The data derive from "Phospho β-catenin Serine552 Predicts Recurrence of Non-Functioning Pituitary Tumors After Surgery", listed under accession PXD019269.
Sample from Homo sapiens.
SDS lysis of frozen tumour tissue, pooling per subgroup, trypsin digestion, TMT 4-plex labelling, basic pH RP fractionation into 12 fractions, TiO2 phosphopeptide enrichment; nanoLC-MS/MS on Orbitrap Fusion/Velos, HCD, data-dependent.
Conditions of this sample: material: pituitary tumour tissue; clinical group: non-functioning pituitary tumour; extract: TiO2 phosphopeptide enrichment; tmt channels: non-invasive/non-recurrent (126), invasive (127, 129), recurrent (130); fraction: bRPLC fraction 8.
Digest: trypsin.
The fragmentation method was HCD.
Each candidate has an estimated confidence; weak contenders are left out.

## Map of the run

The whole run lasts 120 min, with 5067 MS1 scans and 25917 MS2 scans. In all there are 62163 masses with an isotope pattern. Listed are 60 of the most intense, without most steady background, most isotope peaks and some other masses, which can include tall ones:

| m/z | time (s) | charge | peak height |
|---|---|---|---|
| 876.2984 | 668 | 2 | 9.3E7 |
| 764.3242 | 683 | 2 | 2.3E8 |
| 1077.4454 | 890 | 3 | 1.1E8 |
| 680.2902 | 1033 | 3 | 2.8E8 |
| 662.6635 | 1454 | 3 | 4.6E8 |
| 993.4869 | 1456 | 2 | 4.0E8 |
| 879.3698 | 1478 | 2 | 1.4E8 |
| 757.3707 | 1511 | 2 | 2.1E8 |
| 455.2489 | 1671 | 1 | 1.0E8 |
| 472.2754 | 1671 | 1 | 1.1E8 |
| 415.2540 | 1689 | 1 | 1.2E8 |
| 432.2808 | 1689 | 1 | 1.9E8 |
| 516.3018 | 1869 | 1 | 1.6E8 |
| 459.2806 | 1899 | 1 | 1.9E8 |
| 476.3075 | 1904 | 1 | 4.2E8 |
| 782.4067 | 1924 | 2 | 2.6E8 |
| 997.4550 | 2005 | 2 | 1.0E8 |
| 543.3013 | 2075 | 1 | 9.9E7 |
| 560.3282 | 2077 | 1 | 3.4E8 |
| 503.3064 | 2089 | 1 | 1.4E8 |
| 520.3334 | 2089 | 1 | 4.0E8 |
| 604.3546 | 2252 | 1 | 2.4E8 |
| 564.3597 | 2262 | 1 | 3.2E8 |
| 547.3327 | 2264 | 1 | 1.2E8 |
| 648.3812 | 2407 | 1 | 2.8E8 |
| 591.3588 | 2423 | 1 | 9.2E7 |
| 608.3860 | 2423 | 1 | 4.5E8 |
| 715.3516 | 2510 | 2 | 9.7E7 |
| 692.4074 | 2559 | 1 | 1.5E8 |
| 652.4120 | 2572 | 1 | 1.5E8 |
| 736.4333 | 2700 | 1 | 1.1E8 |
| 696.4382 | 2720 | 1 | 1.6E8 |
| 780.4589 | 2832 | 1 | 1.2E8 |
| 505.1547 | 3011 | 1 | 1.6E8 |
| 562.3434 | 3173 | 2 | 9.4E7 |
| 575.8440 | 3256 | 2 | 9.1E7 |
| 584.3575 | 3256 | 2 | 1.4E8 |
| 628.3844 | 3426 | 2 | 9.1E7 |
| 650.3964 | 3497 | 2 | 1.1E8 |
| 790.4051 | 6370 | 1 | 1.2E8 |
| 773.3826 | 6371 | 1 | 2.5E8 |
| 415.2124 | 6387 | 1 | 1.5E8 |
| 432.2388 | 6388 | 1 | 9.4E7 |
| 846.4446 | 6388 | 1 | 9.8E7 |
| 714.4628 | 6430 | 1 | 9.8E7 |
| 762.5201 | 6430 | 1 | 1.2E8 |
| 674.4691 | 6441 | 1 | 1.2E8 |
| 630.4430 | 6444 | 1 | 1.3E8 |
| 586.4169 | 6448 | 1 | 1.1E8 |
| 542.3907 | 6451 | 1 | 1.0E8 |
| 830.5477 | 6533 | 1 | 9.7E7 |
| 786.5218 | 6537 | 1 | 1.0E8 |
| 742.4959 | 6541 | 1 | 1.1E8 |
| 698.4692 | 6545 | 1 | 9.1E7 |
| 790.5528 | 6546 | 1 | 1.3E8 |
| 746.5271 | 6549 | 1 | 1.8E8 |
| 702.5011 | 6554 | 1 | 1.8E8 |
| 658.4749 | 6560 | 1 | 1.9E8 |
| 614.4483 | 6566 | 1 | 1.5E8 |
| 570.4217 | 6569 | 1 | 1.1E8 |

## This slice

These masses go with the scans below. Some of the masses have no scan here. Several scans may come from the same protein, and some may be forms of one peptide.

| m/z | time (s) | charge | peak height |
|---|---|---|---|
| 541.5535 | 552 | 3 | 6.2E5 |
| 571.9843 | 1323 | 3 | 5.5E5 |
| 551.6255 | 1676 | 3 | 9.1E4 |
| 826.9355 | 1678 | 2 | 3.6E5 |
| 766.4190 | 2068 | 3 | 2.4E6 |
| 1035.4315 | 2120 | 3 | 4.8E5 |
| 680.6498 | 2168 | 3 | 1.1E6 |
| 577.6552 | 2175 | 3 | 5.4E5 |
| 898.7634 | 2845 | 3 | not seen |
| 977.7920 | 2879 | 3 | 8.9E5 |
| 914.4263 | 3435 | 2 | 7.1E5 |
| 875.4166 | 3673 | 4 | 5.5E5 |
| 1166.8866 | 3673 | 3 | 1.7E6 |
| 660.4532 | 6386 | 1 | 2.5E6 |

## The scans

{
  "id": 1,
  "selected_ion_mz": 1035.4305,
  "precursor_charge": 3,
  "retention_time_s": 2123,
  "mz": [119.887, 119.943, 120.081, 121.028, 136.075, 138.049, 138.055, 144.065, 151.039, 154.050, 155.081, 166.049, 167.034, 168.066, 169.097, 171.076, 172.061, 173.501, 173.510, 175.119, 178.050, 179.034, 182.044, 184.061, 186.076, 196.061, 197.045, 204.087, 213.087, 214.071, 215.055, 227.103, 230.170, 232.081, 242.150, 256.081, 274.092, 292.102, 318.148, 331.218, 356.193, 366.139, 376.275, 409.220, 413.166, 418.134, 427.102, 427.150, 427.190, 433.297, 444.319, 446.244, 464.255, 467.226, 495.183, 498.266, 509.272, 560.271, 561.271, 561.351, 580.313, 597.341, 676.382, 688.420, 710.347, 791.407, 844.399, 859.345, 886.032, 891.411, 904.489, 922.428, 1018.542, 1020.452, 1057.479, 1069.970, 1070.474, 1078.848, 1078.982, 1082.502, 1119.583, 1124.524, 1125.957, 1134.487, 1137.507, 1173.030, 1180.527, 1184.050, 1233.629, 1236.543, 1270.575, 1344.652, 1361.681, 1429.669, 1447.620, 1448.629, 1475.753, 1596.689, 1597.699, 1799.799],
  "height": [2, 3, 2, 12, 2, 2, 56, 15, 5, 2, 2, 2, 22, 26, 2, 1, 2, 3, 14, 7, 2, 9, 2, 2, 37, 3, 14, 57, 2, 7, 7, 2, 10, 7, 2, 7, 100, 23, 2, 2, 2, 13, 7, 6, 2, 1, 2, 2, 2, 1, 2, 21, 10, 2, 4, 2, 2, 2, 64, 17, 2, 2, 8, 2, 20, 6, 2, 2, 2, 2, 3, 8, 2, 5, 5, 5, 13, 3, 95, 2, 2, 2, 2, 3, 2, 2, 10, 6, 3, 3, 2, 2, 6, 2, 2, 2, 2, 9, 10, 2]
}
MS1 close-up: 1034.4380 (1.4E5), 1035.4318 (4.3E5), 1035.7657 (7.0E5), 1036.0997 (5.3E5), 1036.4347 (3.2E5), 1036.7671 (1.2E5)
Assigned peaks:
120.08 F immonium
138.06 HexNAc fragment oxonium
144.07 HexNAc fragment oxonium
168.07 HexNAc-2H2O oxonium
175.12 y1
186.08 HexNAc-H2O oxonium
204.09 HexNAc oxonium
213.09 internal PD
230.17 intact tag
274.09 NeuAc-H2O oxonium
292.10 NeuAc oxonium
331.22 b1
366.14 HexHexNAc oxonium
409.22 y3
446.24 b2
561.27 b3
710.35 y6
891.41 b6
922.43 y8
1020.45 b7
1078.98 Y0^2
1134.49 b8
1137.51 y10
1180.53 Y1^2
1447.62 b11
1448.63 b11 isotope
1596.69 y14
1597.70 y14 isotope
Candidate sequences:
  [TMT6plex]-TDDGC[Carbamidomethyl]LENTPDTAEFSR with O-linked sugar of composition HexNAc1Hex1NeuAc2 (+947.323 Da) (unlocalised), strong
Protein: a variant or close relative of Neuroendocrine protein 7B2 (SCG5, P05408)

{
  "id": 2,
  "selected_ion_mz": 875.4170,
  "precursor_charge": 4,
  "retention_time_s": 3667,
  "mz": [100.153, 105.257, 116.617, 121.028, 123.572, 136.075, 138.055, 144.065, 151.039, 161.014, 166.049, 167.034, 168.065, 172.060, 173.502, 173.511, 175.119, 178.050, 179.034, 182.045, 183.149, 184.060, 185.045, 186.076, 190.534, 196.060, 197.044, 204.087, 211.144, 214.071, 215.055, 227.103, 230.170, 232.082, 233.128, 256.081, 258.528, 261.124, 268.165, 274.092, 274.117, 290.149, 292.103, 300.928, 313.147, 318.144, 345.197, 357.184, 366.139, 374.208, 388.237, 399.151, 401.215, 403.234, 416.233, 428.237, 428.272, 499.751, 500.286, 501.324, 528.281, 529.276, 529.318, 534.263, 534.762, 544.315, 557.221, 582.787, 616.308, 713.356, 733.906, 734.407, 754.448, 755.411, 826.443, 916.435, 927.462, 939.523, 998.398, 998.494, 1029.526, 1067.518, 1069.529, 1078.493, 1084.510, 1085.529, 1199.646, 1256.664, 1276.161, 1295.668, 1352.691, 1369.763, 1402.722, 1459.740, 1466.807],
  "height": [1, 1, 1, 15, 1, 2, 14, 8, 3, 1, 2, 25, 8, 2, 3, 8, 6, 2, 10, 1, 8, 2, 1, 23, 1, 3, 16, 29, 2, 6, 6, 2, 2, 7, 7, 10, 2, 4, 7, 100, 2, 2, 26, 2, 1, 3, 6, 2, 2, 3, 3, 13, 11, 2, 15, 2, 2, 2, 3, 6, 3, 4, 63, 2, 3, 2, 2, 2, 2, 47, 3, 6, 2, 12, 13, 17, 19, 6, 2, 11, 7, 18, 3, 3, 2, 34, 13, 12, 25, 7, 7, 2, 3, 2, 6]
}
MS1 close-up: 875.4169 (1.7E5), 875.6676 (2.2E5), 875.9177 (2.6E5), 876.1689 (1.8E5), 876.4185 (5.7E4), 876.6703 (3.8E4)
Assigned peaks:
136.08 Y immonium
138.06 HexNAc fragment oxonium
144.07 HexNAc fragment oxonium
168.07 HexNAc-2H2O oxonium
175.12 y1
183.15 internal LP-CO
186.08 HexNAc-H2O oxonium
204.09 HexNAc oxonium
211.14 internal LP
227.10 internal PE
230.17 intact tag
233.13 internal PY-CO
261.12 internal PY
268.17 internal PLG
274.09 NeuAc-H2O oxonium
292.10 NeuAc oxonium
318.14 internal GPY
345.20 b1
357.18 y7^2
366.14 HexHexNAc oxonium
374.21 internal PYL
388.24 a2
399.15 internal PEGD
401.22 y3
416.23 b2
501.32 a3
528.28 internal PLGPY
529.28 y5
529.32 b3
557.22 internal PEGDAS
616.31 y6
713.36 y7
733.91 y14^2
755.41 b5
826.44 y8
927.46 b7
939.52 y9
998.49 b8
1067.52 b9-H2O
1085.53 b9
1199.65 y11
1256.66 y12
1276.16 Y0^2
1295.67 b11
1352.69 b12
1369.76 y13
1466.81 y14
Candidate sequences:
  [TMT6plex]-DALPEGDASPLGPYLLPSGAPER plus O-linked sugar of composition HexNAc1Hex1NeuAc2 (+947.323 Da), site not determined, strong
Protein: Seizure 6-like protein (SEZ6L, Q9BYH1)

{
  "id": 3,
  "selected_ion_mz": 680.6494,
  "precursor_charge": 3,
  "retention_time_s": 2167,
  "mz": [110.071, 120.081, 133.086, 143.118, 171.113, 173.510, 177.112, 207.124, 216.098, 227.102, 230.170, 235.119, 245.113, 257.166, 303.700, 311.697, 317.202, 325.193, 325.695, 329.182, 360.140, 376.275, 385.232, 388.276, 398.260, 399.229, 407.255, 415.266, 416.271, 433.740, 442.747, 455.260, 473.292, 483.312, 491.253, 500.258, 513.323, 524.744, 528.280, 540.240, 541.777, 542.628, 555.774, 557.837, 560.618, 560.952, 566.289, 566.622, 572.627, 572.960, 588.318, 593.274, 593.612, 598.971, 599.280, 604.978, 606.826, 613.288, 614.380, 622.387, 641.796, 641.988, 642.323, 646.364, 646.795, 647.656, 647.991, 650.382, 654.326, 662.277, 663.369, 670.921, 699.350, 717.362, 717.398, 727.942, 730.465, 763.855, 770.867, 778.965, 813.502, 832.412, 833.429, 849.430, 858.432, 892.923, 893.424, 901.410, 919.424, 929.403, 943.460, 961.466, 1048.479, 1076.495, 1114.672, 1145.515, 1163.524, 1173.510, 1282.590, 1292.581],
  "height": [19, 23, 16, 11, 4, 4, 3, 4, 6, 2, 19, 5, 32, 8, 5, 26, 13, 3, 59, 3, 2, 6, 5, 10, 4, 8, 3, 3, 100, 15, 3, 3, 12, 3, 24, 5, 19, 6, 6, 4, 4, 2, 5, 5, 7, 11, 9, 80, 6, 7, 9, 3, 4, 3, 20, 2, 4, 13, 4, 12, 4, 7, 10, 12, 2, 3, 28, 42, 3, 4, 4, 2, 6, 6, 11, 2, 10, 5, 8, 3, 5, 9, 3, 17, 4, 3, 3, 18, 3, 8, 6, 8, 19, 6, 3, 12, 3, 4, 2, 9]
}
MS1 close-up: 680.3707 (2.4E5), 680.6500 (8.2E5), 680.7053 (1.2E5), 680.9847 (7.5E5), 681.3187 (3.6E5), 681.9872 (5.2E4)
Assigned peaks:
110.07 H immonium
120.08 F immonium
207.12 internal PH-CO
227.10 y2-H2O
230.17 intact tag
235.12 internal PH
245.11 y2
317.20 b1
325.70 b4^2
360.14 y3
388.28 a2
398.26 b2-H2O
399.23 b5^2
416.27 b2
433.74 b6-H3PO4^2
473.29 internal DK[TMT6plex]
491.25 b7-H3PO4^2
513.32 b3
540.24 b7^2
555.77 b8-H3PO4^2
588.32 internal DK[TMT6plex]D
613.29 b9-H3PO4^2
622.39 a4
646.80 y9-H3PO4^2
647.99 precursor-H3PO4^3
650.38 b4
662.28 b9^2
717.36 internal DEDK[TMT6plex]
717.40 y4
763.86 y11-H3PO4^2
849.43 b11-H3PO4^2
943.46 y6-H2O
961.47 y6
1076.50 y7
1145.52 y8-H3PO4
1292.58 y9-H3PO4
Candidate sequences:
  [TMT6plex]-SVPHFS[Phospho]DEDK[TMT6plex]DPE, very strong
Protein: Neuroendocrine protein 7B2 (SCG5, P05408)

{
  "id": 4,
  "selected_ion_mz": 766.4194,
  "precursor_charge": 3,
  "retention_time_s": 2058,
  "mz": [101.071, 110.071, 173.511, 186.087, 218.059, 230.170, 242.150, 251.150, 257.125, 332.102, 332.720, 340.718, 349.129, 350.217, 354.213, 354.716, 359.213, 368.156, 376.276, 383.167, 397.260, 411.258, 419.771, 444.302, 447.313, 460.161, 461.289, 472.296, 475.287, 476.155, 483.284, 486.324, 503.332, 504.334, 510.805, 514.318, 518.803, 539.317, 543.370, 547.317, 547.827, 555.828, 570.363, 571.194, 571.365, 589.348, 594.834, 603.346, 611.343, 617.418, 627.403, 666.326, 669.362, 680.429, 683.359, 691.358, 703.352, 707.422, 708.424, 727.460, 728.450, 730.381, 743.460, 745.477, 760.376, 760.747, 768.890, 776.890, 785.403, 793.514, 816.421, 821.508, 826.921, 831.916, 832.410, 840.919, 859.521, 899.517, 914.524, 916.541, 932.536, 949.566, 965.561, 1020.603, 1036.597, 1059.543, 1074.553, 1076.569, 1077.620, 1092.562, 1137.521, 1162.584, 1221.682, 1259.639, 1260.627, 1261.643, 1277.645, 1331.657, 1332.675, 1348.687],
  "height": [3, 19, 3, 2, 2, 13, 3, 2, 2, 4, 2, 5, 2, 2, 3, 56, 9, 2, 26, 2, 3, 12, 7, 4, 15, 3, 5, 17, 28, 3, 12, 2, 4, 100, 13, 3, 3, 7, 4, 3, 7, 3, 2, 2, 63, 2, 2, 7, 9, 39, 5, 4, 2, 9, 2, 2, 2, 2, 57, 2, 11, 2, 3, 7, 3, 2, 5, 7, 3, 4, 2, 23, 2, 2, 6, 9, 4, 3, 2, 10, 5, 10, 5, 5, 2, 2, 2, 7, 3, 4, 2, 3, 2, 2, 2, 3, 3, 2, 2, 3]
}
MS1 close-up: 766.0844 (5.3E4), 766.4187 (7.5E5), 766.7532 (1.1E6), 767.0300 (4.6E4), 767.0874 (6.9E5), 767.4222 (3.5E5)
Assigned peaks: nothing assigned
Candidate sequences: unidentified

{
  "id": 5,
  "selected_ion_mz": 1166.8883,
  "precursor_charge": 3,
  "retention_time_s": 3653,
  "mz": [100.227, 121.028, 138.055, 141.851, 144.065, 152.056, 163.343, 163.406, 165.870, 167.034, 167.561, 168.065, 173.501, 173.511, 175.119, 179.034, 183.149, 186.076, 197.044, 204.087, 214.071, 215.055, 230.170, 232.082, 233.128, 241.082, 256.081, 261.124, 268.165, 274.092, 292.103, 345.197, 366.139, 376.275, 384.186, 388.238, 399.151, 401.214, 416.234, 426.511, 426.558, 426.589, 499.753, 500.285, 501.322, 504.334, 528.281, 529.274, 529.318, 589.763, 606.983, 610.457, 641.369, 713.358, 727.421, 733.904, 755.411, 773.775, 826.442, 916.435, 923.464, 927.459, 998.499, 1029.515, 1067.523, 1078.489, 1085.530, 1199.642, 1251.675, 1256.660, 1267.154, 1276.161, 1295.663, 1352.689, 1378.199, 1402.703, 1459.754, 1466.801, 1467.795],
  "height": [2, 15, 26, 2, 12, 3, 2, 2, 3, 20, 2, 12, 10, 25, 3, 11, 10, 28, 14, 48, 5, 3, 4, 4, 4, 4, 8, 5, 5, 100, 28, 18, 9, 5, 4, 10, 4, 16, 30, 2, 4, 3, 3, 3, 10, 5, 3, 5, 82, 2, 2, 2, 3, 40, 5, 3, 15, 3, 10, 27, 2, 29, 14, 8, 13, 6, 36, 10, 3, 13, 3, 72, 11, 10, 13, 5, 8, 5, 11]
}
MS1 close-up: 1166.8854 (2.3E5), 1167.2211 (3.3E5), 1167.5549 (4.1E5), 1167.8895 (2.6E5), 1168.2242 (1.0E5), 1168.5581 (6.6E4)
Assigned peaks:
138.06 HexNAc fragment oxonium
144.07 HexNAc fragment oxonium
168.07 HexNAc-2H2O oxonium
175.12 y1
186.08 HexNAc-H2O oxonium
204.09 HexNAc oxonium
230.17 intact tag
233.13 internal PY-CO
261.12 internal PY
268.17 internal PLG
274.09 NeuAc-H2O oxonium
292.10 NeuAc oxonium
345.20 b1
366.14 HexHexNAc oxonium
384.19 y3-NH3
388.24 a2
399.15 internal PEGD
401.21 y3
416.23 b2
501.32 a3
528.28 internal PLGPY
529.27 y5
529.32 b3
641.37 internal PLGPYL
713.36 y7
727.42 a5
733.90 y14^2
755.41 b5
826.44 y8
927.46 b7
998.50 b8
1067.52 b9-H2O
1085.53 b9
1199.64 y11
1256.66 y12
1276.16 Y0^2
1295.66 b11
1352.69 b12
1466.80 y14
Candidate sequences:
  [TMT6plex]-DALPEGDASPLGPYLLPSGAPER plus O-linked sugar of composition HexNAc1Hex1NeuAc2 (+947.323 Da), site not determined, strong
Protein: Seizure 6-like protein (SEZ6L, Q9BYH1)

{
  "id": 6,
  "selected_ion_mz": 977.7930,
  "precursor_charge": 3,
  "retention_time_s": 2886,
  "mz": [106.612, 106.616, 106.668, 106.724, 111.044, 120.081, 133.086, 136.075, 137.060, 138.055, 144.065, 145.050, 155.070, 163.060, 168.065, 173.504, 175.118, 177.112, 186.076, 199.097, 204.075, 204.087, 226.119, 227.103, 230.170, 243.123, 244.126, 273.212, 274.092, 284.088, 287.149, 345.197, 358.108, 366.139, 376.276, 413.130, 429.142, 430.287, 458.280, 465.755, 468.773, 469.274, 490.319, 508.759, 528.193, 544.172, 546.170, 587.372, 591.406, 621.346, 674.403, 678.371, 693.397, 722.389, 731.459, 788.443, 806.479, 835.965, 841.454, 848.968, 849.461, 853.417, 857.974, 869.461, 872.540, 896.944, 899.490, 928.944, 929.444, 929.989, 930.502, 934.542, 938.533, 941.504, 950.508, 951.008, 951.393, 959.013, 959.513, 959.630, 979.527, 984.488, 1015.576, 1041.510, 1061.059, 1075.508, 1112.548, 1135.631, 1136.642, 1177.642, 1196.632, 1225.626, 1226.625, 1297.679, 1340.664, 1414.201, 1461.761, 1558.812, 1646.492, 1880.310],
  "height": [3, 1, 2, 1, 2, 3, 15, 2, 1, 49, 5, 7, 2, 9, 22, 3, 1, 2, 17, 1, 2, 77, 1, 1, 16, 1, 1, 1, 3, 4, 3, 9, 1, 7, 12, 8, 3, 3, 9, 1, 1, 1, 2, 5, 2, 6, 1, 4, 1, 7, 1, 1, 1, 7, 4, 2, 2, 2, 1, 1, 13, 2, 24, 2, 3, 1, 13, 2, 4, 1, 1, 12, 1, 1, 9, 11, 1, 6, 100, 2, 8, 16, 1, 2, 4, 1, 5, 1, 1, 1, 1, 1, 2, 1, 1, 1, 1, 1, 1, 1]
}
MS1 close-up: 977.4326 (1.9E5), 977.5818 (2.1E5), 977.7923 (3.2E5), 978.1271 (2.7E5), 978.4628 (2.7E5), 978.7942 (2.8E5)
Assigned peaks:
120.08 F immonium
136.08 Y immonium
138.06 HexNAc fragment oxonium
144.07 HexNAc fragment oxonium
168.07 HexNAc-2H2O oxonium
186.08 HexNAc-H2O oxonium
204.09 HexNAc oxonium
230.17 intact tag
345.20 b1
366.14 HexHexNAc oxonium
376.28 y1
430.29 a2
458.28 b2
490.32 y2
528.19 Hex2HexNAc oxonium
621.35 b3
722.39 b4
731.46 y5
857.97 Y0^2
869.46 b5
959.51 Y1^2
984.49 b6
1041.51 b7
1061.06 Y2^2
1112.55 b8
1225.63 b9
1226.63 b9 isotope
Candidate sequences:
  [TMT6plex]-DIYTFDGALN[Glycan:HexNAc2Hex5]K[TMT6plex], strong
Protein: Leukocyte surface antigen CD47 (CD47, Q08722)

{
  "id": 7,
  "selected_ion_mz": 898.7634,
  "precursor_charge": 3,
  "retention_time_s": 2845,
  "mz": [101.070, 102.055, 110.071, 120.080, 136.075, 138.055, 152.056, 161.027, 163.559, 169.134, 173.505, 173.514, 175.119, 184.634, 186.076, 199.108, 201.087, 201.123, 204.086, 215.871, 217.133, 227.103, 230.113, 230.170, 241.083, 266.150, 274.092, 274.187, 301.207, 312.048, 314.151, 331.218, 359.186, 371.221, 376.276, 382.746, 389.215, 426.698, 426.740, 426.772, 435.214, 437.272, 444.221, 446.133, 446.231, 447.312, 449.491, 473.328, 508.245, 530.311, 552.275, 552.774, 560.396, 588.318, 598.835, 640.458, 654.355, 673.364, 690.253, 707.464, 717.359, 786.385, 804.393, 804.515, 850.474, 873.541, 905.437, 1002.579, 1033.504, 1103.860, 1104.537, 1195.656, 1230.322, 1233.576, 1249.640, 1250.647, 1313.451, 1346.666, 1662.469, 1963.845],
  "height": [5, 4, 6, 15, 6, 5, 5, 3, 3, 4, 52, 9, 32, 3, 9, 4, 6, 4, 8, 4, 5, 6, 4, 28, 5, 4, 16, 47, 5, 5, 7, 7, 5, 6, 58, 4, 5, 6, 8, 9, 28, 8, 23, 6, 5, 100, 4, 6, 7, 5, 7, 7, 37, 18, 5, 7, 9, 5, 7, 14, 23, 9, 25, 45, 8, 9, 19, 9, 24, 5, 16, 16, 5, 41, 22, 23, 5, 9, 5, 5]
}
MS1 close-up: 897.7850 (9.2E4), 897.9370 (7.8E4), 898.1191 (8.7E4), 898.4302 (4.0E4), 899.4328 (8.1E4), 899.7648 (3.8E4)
Assigned peaks:
101.07 Q immonium
102.06 E immonium
120.08 F immonium
201.09 internal AE
201.12 internal IS
230.11 internal TQ
230.17 intact tag
301.21 b1
376.28 y1
437.27 y6-H3PO4^2
447.31 y2
560.40 y3
588.32 b4
707.46 y4
717.36 b5
786.39 b6-H2O
804.39 b6
804.52 y5
873.54 y6-H3PO4
905.44 b7
1002.58 y7-H3PO4
1033.50 b8
1104.54 b9
1233.58 b10
1249.64 y9-H3PO4
1250.65 y9-H3PO4 isotope
1346.67 b11
Candidate sequences:
  [TMT6plex]-ATGEESTQAEISC[Carbamidomethyl]ES[Phospho]PFLAK[TMT6plex] as its M+1 isotope, very strong
Protein: Microtubule-associated protein 2 (MAP2, P11137)

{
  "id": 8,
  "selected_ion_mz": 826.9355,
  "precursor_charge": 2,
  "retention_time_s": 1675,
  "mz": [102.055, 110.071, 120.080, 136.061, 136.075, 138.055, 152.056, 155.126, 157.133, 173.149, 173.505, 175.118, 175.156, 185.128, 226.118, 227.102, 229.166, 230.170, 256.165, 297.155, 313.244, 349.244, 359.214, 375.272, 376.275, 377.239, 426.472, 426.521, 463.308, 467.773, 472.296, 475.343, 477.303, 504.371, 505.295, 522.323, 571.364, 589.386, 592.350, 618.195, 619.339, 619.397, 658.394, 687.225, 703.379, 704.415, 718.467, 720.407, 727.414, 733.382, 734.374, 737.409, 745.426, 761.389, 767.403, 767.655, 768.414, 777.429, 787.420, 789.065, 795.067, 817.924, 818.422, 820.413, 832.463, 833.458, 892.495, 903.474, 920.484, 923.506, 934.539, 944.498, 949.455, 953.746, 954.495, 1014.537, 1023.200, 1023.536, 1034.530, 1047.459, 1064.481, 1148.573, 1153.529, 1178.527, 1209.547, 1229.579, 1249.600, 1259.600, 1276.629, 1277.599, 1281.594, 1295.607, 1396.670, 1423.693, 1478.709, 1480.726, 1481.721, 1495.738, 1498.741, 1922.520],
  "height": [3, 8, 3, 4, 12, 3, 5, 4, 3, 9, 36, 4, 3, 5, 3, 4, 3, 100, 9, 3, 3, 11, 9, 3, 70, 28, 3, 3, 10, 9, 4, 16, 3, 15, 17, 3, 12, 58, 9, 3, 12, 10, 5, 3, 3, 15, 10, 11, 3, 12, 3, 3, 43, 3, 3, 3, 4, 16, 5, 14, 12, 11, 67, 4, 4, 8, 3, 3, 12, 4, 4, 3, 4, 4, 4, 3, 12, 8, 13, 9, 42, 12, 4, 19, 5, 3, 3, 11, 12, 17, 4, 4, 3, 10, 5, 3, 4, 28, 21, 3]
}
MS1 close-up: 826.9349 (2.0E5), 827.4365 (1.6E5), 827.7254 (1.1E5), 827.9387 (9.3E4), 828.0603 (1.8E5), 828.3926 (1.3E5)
Assigned peaks:
102.06 E immonium
120.08 F immonium
230.17 intact tag
349.24 a1
376.28 y1
377.24 b1
475.34 y2
477.30 a2
505.30 b2
589.39 y3
619.34 b3
704.42 y4
733.38 b4
817.92 precursor-H2O^2
818.42 precursor-NH3^2
820.41 b5
833.46 y5
920.48 y6
949.46 b6
1034.53 y7
1047.46 b7-NH3
1064.48 b7
1148.57 y8
1178.53 b8
1249.60 a9
1276.63 y9
1277.60 b9
Candidate sequences:
  [TMT6plex]-FQNNSEDNVK[TMT6plex], very strong
Protein: GRIP and coiled-coil domain-containing protein 2 (GCC2, Q8IWJ2)

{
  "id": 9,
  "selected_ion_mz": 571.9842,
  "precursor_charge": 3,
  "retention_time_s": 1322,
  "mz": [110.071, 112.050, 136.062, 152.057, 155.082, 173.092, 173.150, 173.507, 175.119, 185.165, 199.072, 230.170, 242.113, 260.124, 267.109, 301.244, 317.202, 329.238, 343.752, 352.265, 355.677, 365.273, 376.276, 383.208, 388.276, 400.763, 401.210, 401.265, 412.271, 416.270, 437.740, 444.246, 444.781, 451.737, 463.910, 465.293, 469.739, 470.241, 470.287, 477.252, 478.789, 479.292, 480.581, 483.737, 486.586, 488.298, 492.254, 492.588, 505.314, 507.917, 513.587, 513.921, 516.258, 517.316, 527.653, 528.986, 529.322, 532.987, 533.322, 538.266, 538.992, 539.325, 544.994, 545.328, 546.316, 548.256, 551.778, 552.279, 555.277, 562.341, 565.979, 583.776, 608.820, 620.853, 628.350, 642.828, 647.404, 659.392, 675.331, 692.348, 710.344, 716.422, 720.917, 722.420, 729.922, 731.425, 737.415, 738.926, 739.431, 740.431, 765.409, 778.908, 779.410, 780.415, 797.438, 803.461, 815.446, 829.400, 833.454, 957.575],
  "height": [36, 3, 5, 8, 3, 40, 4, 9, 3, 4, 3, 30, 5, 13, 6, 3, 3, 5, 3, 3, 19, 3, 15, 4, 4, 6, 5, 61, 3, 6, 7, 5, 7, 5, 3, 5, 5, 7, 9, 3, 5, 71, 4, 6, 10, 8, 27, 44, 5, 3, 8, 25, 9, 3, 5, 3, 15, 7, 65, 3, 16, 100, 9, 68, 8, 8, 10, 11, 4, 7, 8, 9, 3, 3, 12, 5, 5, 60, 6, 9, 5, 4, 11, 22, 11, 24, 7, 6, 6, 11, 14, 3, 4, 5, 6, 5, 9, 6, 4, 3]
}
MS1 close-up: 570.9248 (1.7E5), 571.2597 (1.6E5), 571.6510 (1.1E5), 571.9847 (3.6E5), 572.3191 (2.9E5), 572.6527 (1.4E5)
Assigned peaks:
230.17 intact tag
301.24 a1
329.24 b1
343.75 b2^2
376.28 y1
401.27 b3^2
444.78 b4^2
479.29 b5-H3PO4^2
505.31 y2
539.33 precursor-H3PO4^3
562.34 y3
565.98 precursor-H2O^3
620.85 b8-H3PO4^2
659.39 y4
815.45 y6-H3PO4
957.58 b5-H3PO4
Candidate sequences:
  [TMT6plex]-VK[TMT6plex]DSS[Phospho]PGEK[TMT6plex], strong
  [TMT6plex]-VK[TMT6plex]DS[Phospho]SPGEK[TMT6plex], very weak
Protein: Protein SCAF11 (SCAF11, Q99590)

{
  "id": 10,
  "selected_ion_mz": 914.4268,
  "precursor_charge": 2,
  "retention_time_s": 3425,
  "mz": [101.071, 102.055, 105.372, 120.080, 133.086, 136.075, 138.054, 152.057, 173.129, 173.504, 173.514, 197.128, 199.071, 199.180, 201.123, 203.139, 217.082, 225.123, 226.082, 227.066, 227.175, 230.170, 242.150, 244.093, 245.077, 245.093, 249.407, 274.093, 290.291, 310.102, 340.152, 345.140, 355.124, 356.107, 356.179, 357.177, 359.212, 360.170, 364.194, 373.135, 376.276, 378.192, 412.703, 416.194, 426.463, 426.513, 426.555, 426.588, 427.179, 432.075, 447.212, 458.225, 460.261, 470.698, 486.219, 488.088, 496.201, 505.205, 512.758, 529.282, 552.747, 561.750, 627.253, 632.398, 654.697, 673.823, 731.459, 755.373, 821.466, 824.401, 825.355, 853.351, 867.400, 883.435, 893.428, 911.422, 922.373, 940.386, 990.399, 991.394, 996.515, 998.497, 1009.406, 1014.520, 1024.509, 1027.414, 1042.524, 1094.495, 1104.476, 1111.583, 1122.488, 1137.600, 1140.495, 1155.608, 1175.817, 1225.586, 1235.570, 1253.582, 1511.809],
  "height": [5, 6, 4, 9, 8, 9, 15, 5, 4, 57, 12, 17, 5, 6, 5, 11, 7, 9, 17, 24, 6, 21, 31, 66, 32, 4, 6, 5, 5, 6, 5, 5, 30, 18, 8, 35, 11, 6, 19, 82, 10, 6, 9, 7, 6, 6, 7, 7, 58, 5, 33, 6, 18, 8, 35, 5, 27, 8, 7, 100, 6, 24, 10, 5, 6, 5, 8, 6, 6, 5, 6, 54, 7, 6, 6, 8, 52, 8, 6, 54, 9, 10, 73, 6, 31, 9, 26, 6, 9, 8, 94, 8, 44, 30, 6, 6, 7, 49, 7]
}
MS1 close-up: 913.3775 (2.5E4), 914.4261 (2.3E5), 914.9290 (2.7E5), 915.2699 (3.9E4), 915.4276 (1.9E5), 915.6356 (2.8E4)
Assigned peaks:
101.07 Q immonium
102.06 E immonium
203.14 y2
230.17 intact tag
355.12 internal QDE-H2O
357.18 internal IQD
359.21 b1
373.14 internal QDE
447.21 y4
460.26 b2
486.22 internal IQDE
529.28 b3-H3PO4
627.25 b3
755.37 b5-H3PO4
825.36 a5
853.35 b5
922.37 b6-H2O
940.39 b6
1009.41 b7-H2O
1027.41 b7
1042.52 b8-H3PO4
1122.49 b8-H2O
1140.50 b8
1155.61 b9-H3PO4
1225.59 a9
1235.57 b9-H2O
1253.58 b9
Candidate sequences:
  [TMT6plex]-ETS[Phospho]PESSLIQDEIA, very strong
Protein: Microtubule-associated protein 2 (MAP2, P11137)

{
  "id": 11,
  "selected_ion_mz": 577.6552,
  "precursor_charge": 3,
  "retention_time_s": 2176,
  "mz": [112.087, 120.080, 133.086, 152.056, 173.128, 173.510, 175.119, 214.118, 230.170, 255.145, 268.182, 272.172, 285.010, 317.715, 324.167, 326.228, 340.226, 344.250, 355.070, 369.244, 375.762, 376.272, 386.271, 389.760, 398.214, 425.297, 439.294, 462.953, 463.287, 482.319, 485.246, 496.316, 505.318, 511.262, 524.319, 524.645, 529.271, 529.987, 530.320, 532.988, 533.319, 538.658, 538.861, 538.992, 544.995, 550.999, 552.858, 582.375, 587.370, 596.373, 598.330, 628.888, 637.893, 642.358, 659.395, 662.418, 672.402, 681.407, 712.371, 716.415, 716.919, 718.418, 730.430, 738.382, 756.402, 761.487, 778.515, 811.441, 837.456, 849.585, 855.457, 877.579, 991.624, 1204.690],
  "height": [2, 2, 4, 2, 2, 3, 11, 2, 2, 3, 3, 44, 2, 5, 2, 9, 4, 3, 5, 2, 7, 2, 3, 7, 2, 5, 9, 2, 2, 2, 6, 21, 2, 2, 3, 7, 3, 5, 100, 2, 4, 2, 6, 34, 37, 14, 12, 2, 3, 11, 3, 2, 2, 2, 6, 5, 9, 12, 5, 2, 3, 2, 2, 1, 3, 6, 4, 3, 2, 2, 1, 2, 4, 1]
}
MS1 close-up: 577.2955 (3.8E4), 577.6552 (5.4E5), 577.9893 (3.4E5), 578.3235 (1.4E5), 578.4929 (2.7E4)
Assigned peaks:
112.09 R-NH3 immonium
175.12 y1
214.12 internal VN
230.17 intact tag
255.15 y2-NH3
272.17 y2
340.23 b4^2
386.27 b1
389.76 b5^2
439.29 b6^2
496.32 b7^2
529.27 y5-H3PO4
545.00 precursor-H3PO4^3
552.86 b8^2
587.37 b9-H2O^2
596.37 b9^2
637.89 b10-H2O^2
642.36 y6-H3PO4
662.42 b4-NH3
681.41 b11-H3PO4^2
756.40 y7-H3PO4
761.49 b5-NH3
778.52 b5
849.59 a6
877.58 b6
991.62 b7
Candidate sequences:
  [TMT6plex]-RPPVVVNLSTS[Phospho]PR, moderate
  [TMT6plex]-RPPVVVNLS[Phospho]TSPR, very weak
  [TMT6plex]-RPPVVVNLST[Phospho]SPR, very weak
Protein: Apical junction component 1 homolog (AJM1, C9J069)

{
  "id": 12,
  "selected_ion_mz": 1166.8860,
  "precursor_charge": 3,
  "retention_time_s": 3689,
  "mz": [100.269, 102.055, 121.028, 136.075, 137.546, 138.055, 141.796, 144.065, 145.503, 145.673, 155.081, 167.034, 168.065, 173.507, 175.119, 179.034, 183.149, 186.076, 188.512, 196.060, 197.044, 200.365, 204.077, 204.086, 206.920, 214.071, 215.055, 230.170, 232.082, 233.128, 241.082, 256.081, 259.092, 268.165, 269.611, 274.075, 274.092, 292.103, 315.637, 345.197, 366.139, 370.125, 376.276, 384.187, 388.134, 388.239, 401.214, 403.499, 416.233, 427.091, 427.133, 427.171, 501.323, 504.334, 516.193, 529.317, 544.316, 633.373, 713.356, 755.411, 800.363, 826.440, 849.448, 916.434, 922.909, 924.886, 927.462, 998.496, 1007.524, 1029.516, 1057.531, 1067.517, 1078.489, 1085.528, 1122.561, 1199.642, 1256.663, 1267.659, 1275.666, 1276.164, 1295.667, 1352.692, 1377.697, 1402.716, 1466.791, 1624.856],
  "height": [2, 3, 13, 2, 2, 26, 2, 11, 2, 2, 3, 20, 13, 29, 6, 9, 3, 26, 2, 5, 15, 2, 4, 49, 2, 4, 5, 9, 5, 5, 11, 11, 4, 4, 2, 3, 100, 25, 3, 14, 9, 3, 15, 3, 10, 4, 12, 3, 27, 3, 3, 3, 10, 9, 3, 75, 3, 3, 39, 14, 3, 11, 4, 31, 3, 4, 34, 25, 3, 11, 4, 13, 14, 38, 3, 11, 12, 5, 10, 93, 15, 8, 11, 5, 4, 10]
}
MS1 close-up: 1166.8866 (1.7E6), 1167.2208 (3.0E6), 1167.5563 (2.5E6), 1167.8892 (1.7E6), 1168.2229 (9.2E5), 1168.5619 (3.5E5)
Assigned peaks:
102.06 E immonium
136.08 Y immonium
138.06 HexNAc fragment oxonium
144.07 HexNAc fragment oxonium
155.08 internal GP
168.07 HexNAc-2H2O oxonium
175.12 y1
186.08 HexNAc-H2O oxonium
204.09 HexNAc oxonium
230.17 intact tag
268.17 internal PLG
274.09 NeuAc-H2O oxonium
292.10 NeuAc oxonium
345.20 b1
366.14 HexHexNAc oxonium
384.19 y3-NH3
388.24 a2
401.21 y3
416.23 b2
501.32 a3
529.32 b3
713.36 y7
755.41 b5
826.44 y8
927.46 b7
998.50 b8
1057.53 a9
1067.52 b9-H2O
1085.53 b9
1199.64 y11
1256.66 y12
1276.16 Y0^2
1295.67 b11
1352.69 b12
1377.70 Y1^2
1466.79 y14
1624.86 y16
Candidate sequences:
  [TMT6plex]-DALPEGDASPLGPYLLPSGAPER and O-linked sugar of composition HexNAc1Hex1NeuAc2 (+947.323 Da), position not fixed by the fragments, strong
Protein: Seizure 6-like protein (SEZ6L, Q9BYH1)

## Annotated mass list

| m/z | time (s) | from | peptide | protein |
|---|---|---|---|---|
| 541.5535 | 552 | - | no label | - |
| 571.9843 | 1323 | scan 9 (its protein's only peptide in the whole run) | [TMT6plex]-VK[TMT6plex]DSS[Phospho]PGEK[TMT6plex] (site uncertain) | SCAF11 (rests on one peptide) |
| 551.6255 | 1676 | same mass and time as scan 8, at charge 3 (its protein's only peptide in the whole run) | [TMT6plex]-FQNNSEDNVK[TMT6plex] | GCC2 (rests on one peptide) |
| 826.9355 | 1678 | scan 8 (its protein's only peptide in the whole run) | [TMT6plex]-FQNNSEDNVK[TMT6plex] | GCC2 (rests on one peptide) |
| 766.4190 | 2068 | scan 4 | no label | - |
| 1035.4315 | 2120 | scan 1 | [TMT6plex]-TDDGC[Carbamidomethyl]LENTPDTAEFSR with O-linked sugar of composition HexNAc1Hex1NeuAc2 (+947.323 Da); the site is not settled | a variant or close relative of SCG5 |
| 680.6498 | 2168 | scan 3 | [TMT6plex]-SVPHFS[Phospho]DEDK[TMT6plex]DPE | SCG5 |
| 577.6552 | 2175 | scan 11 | [TMT6plex]-RPPVVVNLSTS[Phospho]PR (site uncertain) | AJM1 |
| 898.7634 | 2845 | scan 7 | [TMT6plex]-ATGEESTQAEISC[Carbamidomethyl]ES[Phospho]PFLAK[TMT6plex] as its M+1 isotope | MAP2 |
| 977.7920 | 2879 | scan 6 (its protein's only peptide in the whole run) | [TMT6plex]-DIYTFDGALN[Glycan:HexNAc2Hex5]K[TMT6plex] | CD47 (rests on one peptide) |
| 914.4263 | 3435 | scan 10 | [TMT6plex]-ETS[Phospho]PESSLIQDEIA | MAP2 |
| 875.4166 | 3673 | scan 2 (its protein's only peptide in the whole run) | [TMT6plex]-DALPEGDASPLGPYLLPSGAPER with O-linked sugar of composition HexNAc1Hex1NeuAc2 (+947.323 Da) (unlocalised) | SEZ6L (rests on one peptide) |
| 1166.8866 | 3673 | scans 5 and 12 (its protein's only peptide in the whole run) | [TMT6plex]-DALPEGDASPLGPYLLPSGAPER + O-linked sugar of composition HexNAc1Hex1NeuAc2 (+947.323 Da) (site open) | SEZ6L (rests on one peptide) |
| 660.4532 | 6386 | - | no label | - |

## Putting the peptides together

- Scans 1 and 3: 2 peptides of Neuroendocrine protein 7B2 (SCG5, P05408) or of its close relatives.
- Scans 7 and 10: 2 peptides of Microtubule-associated protein 2 (MAP2, P11137). These scans cover residues 774-793 and 1153-1166 of its 1827 residues.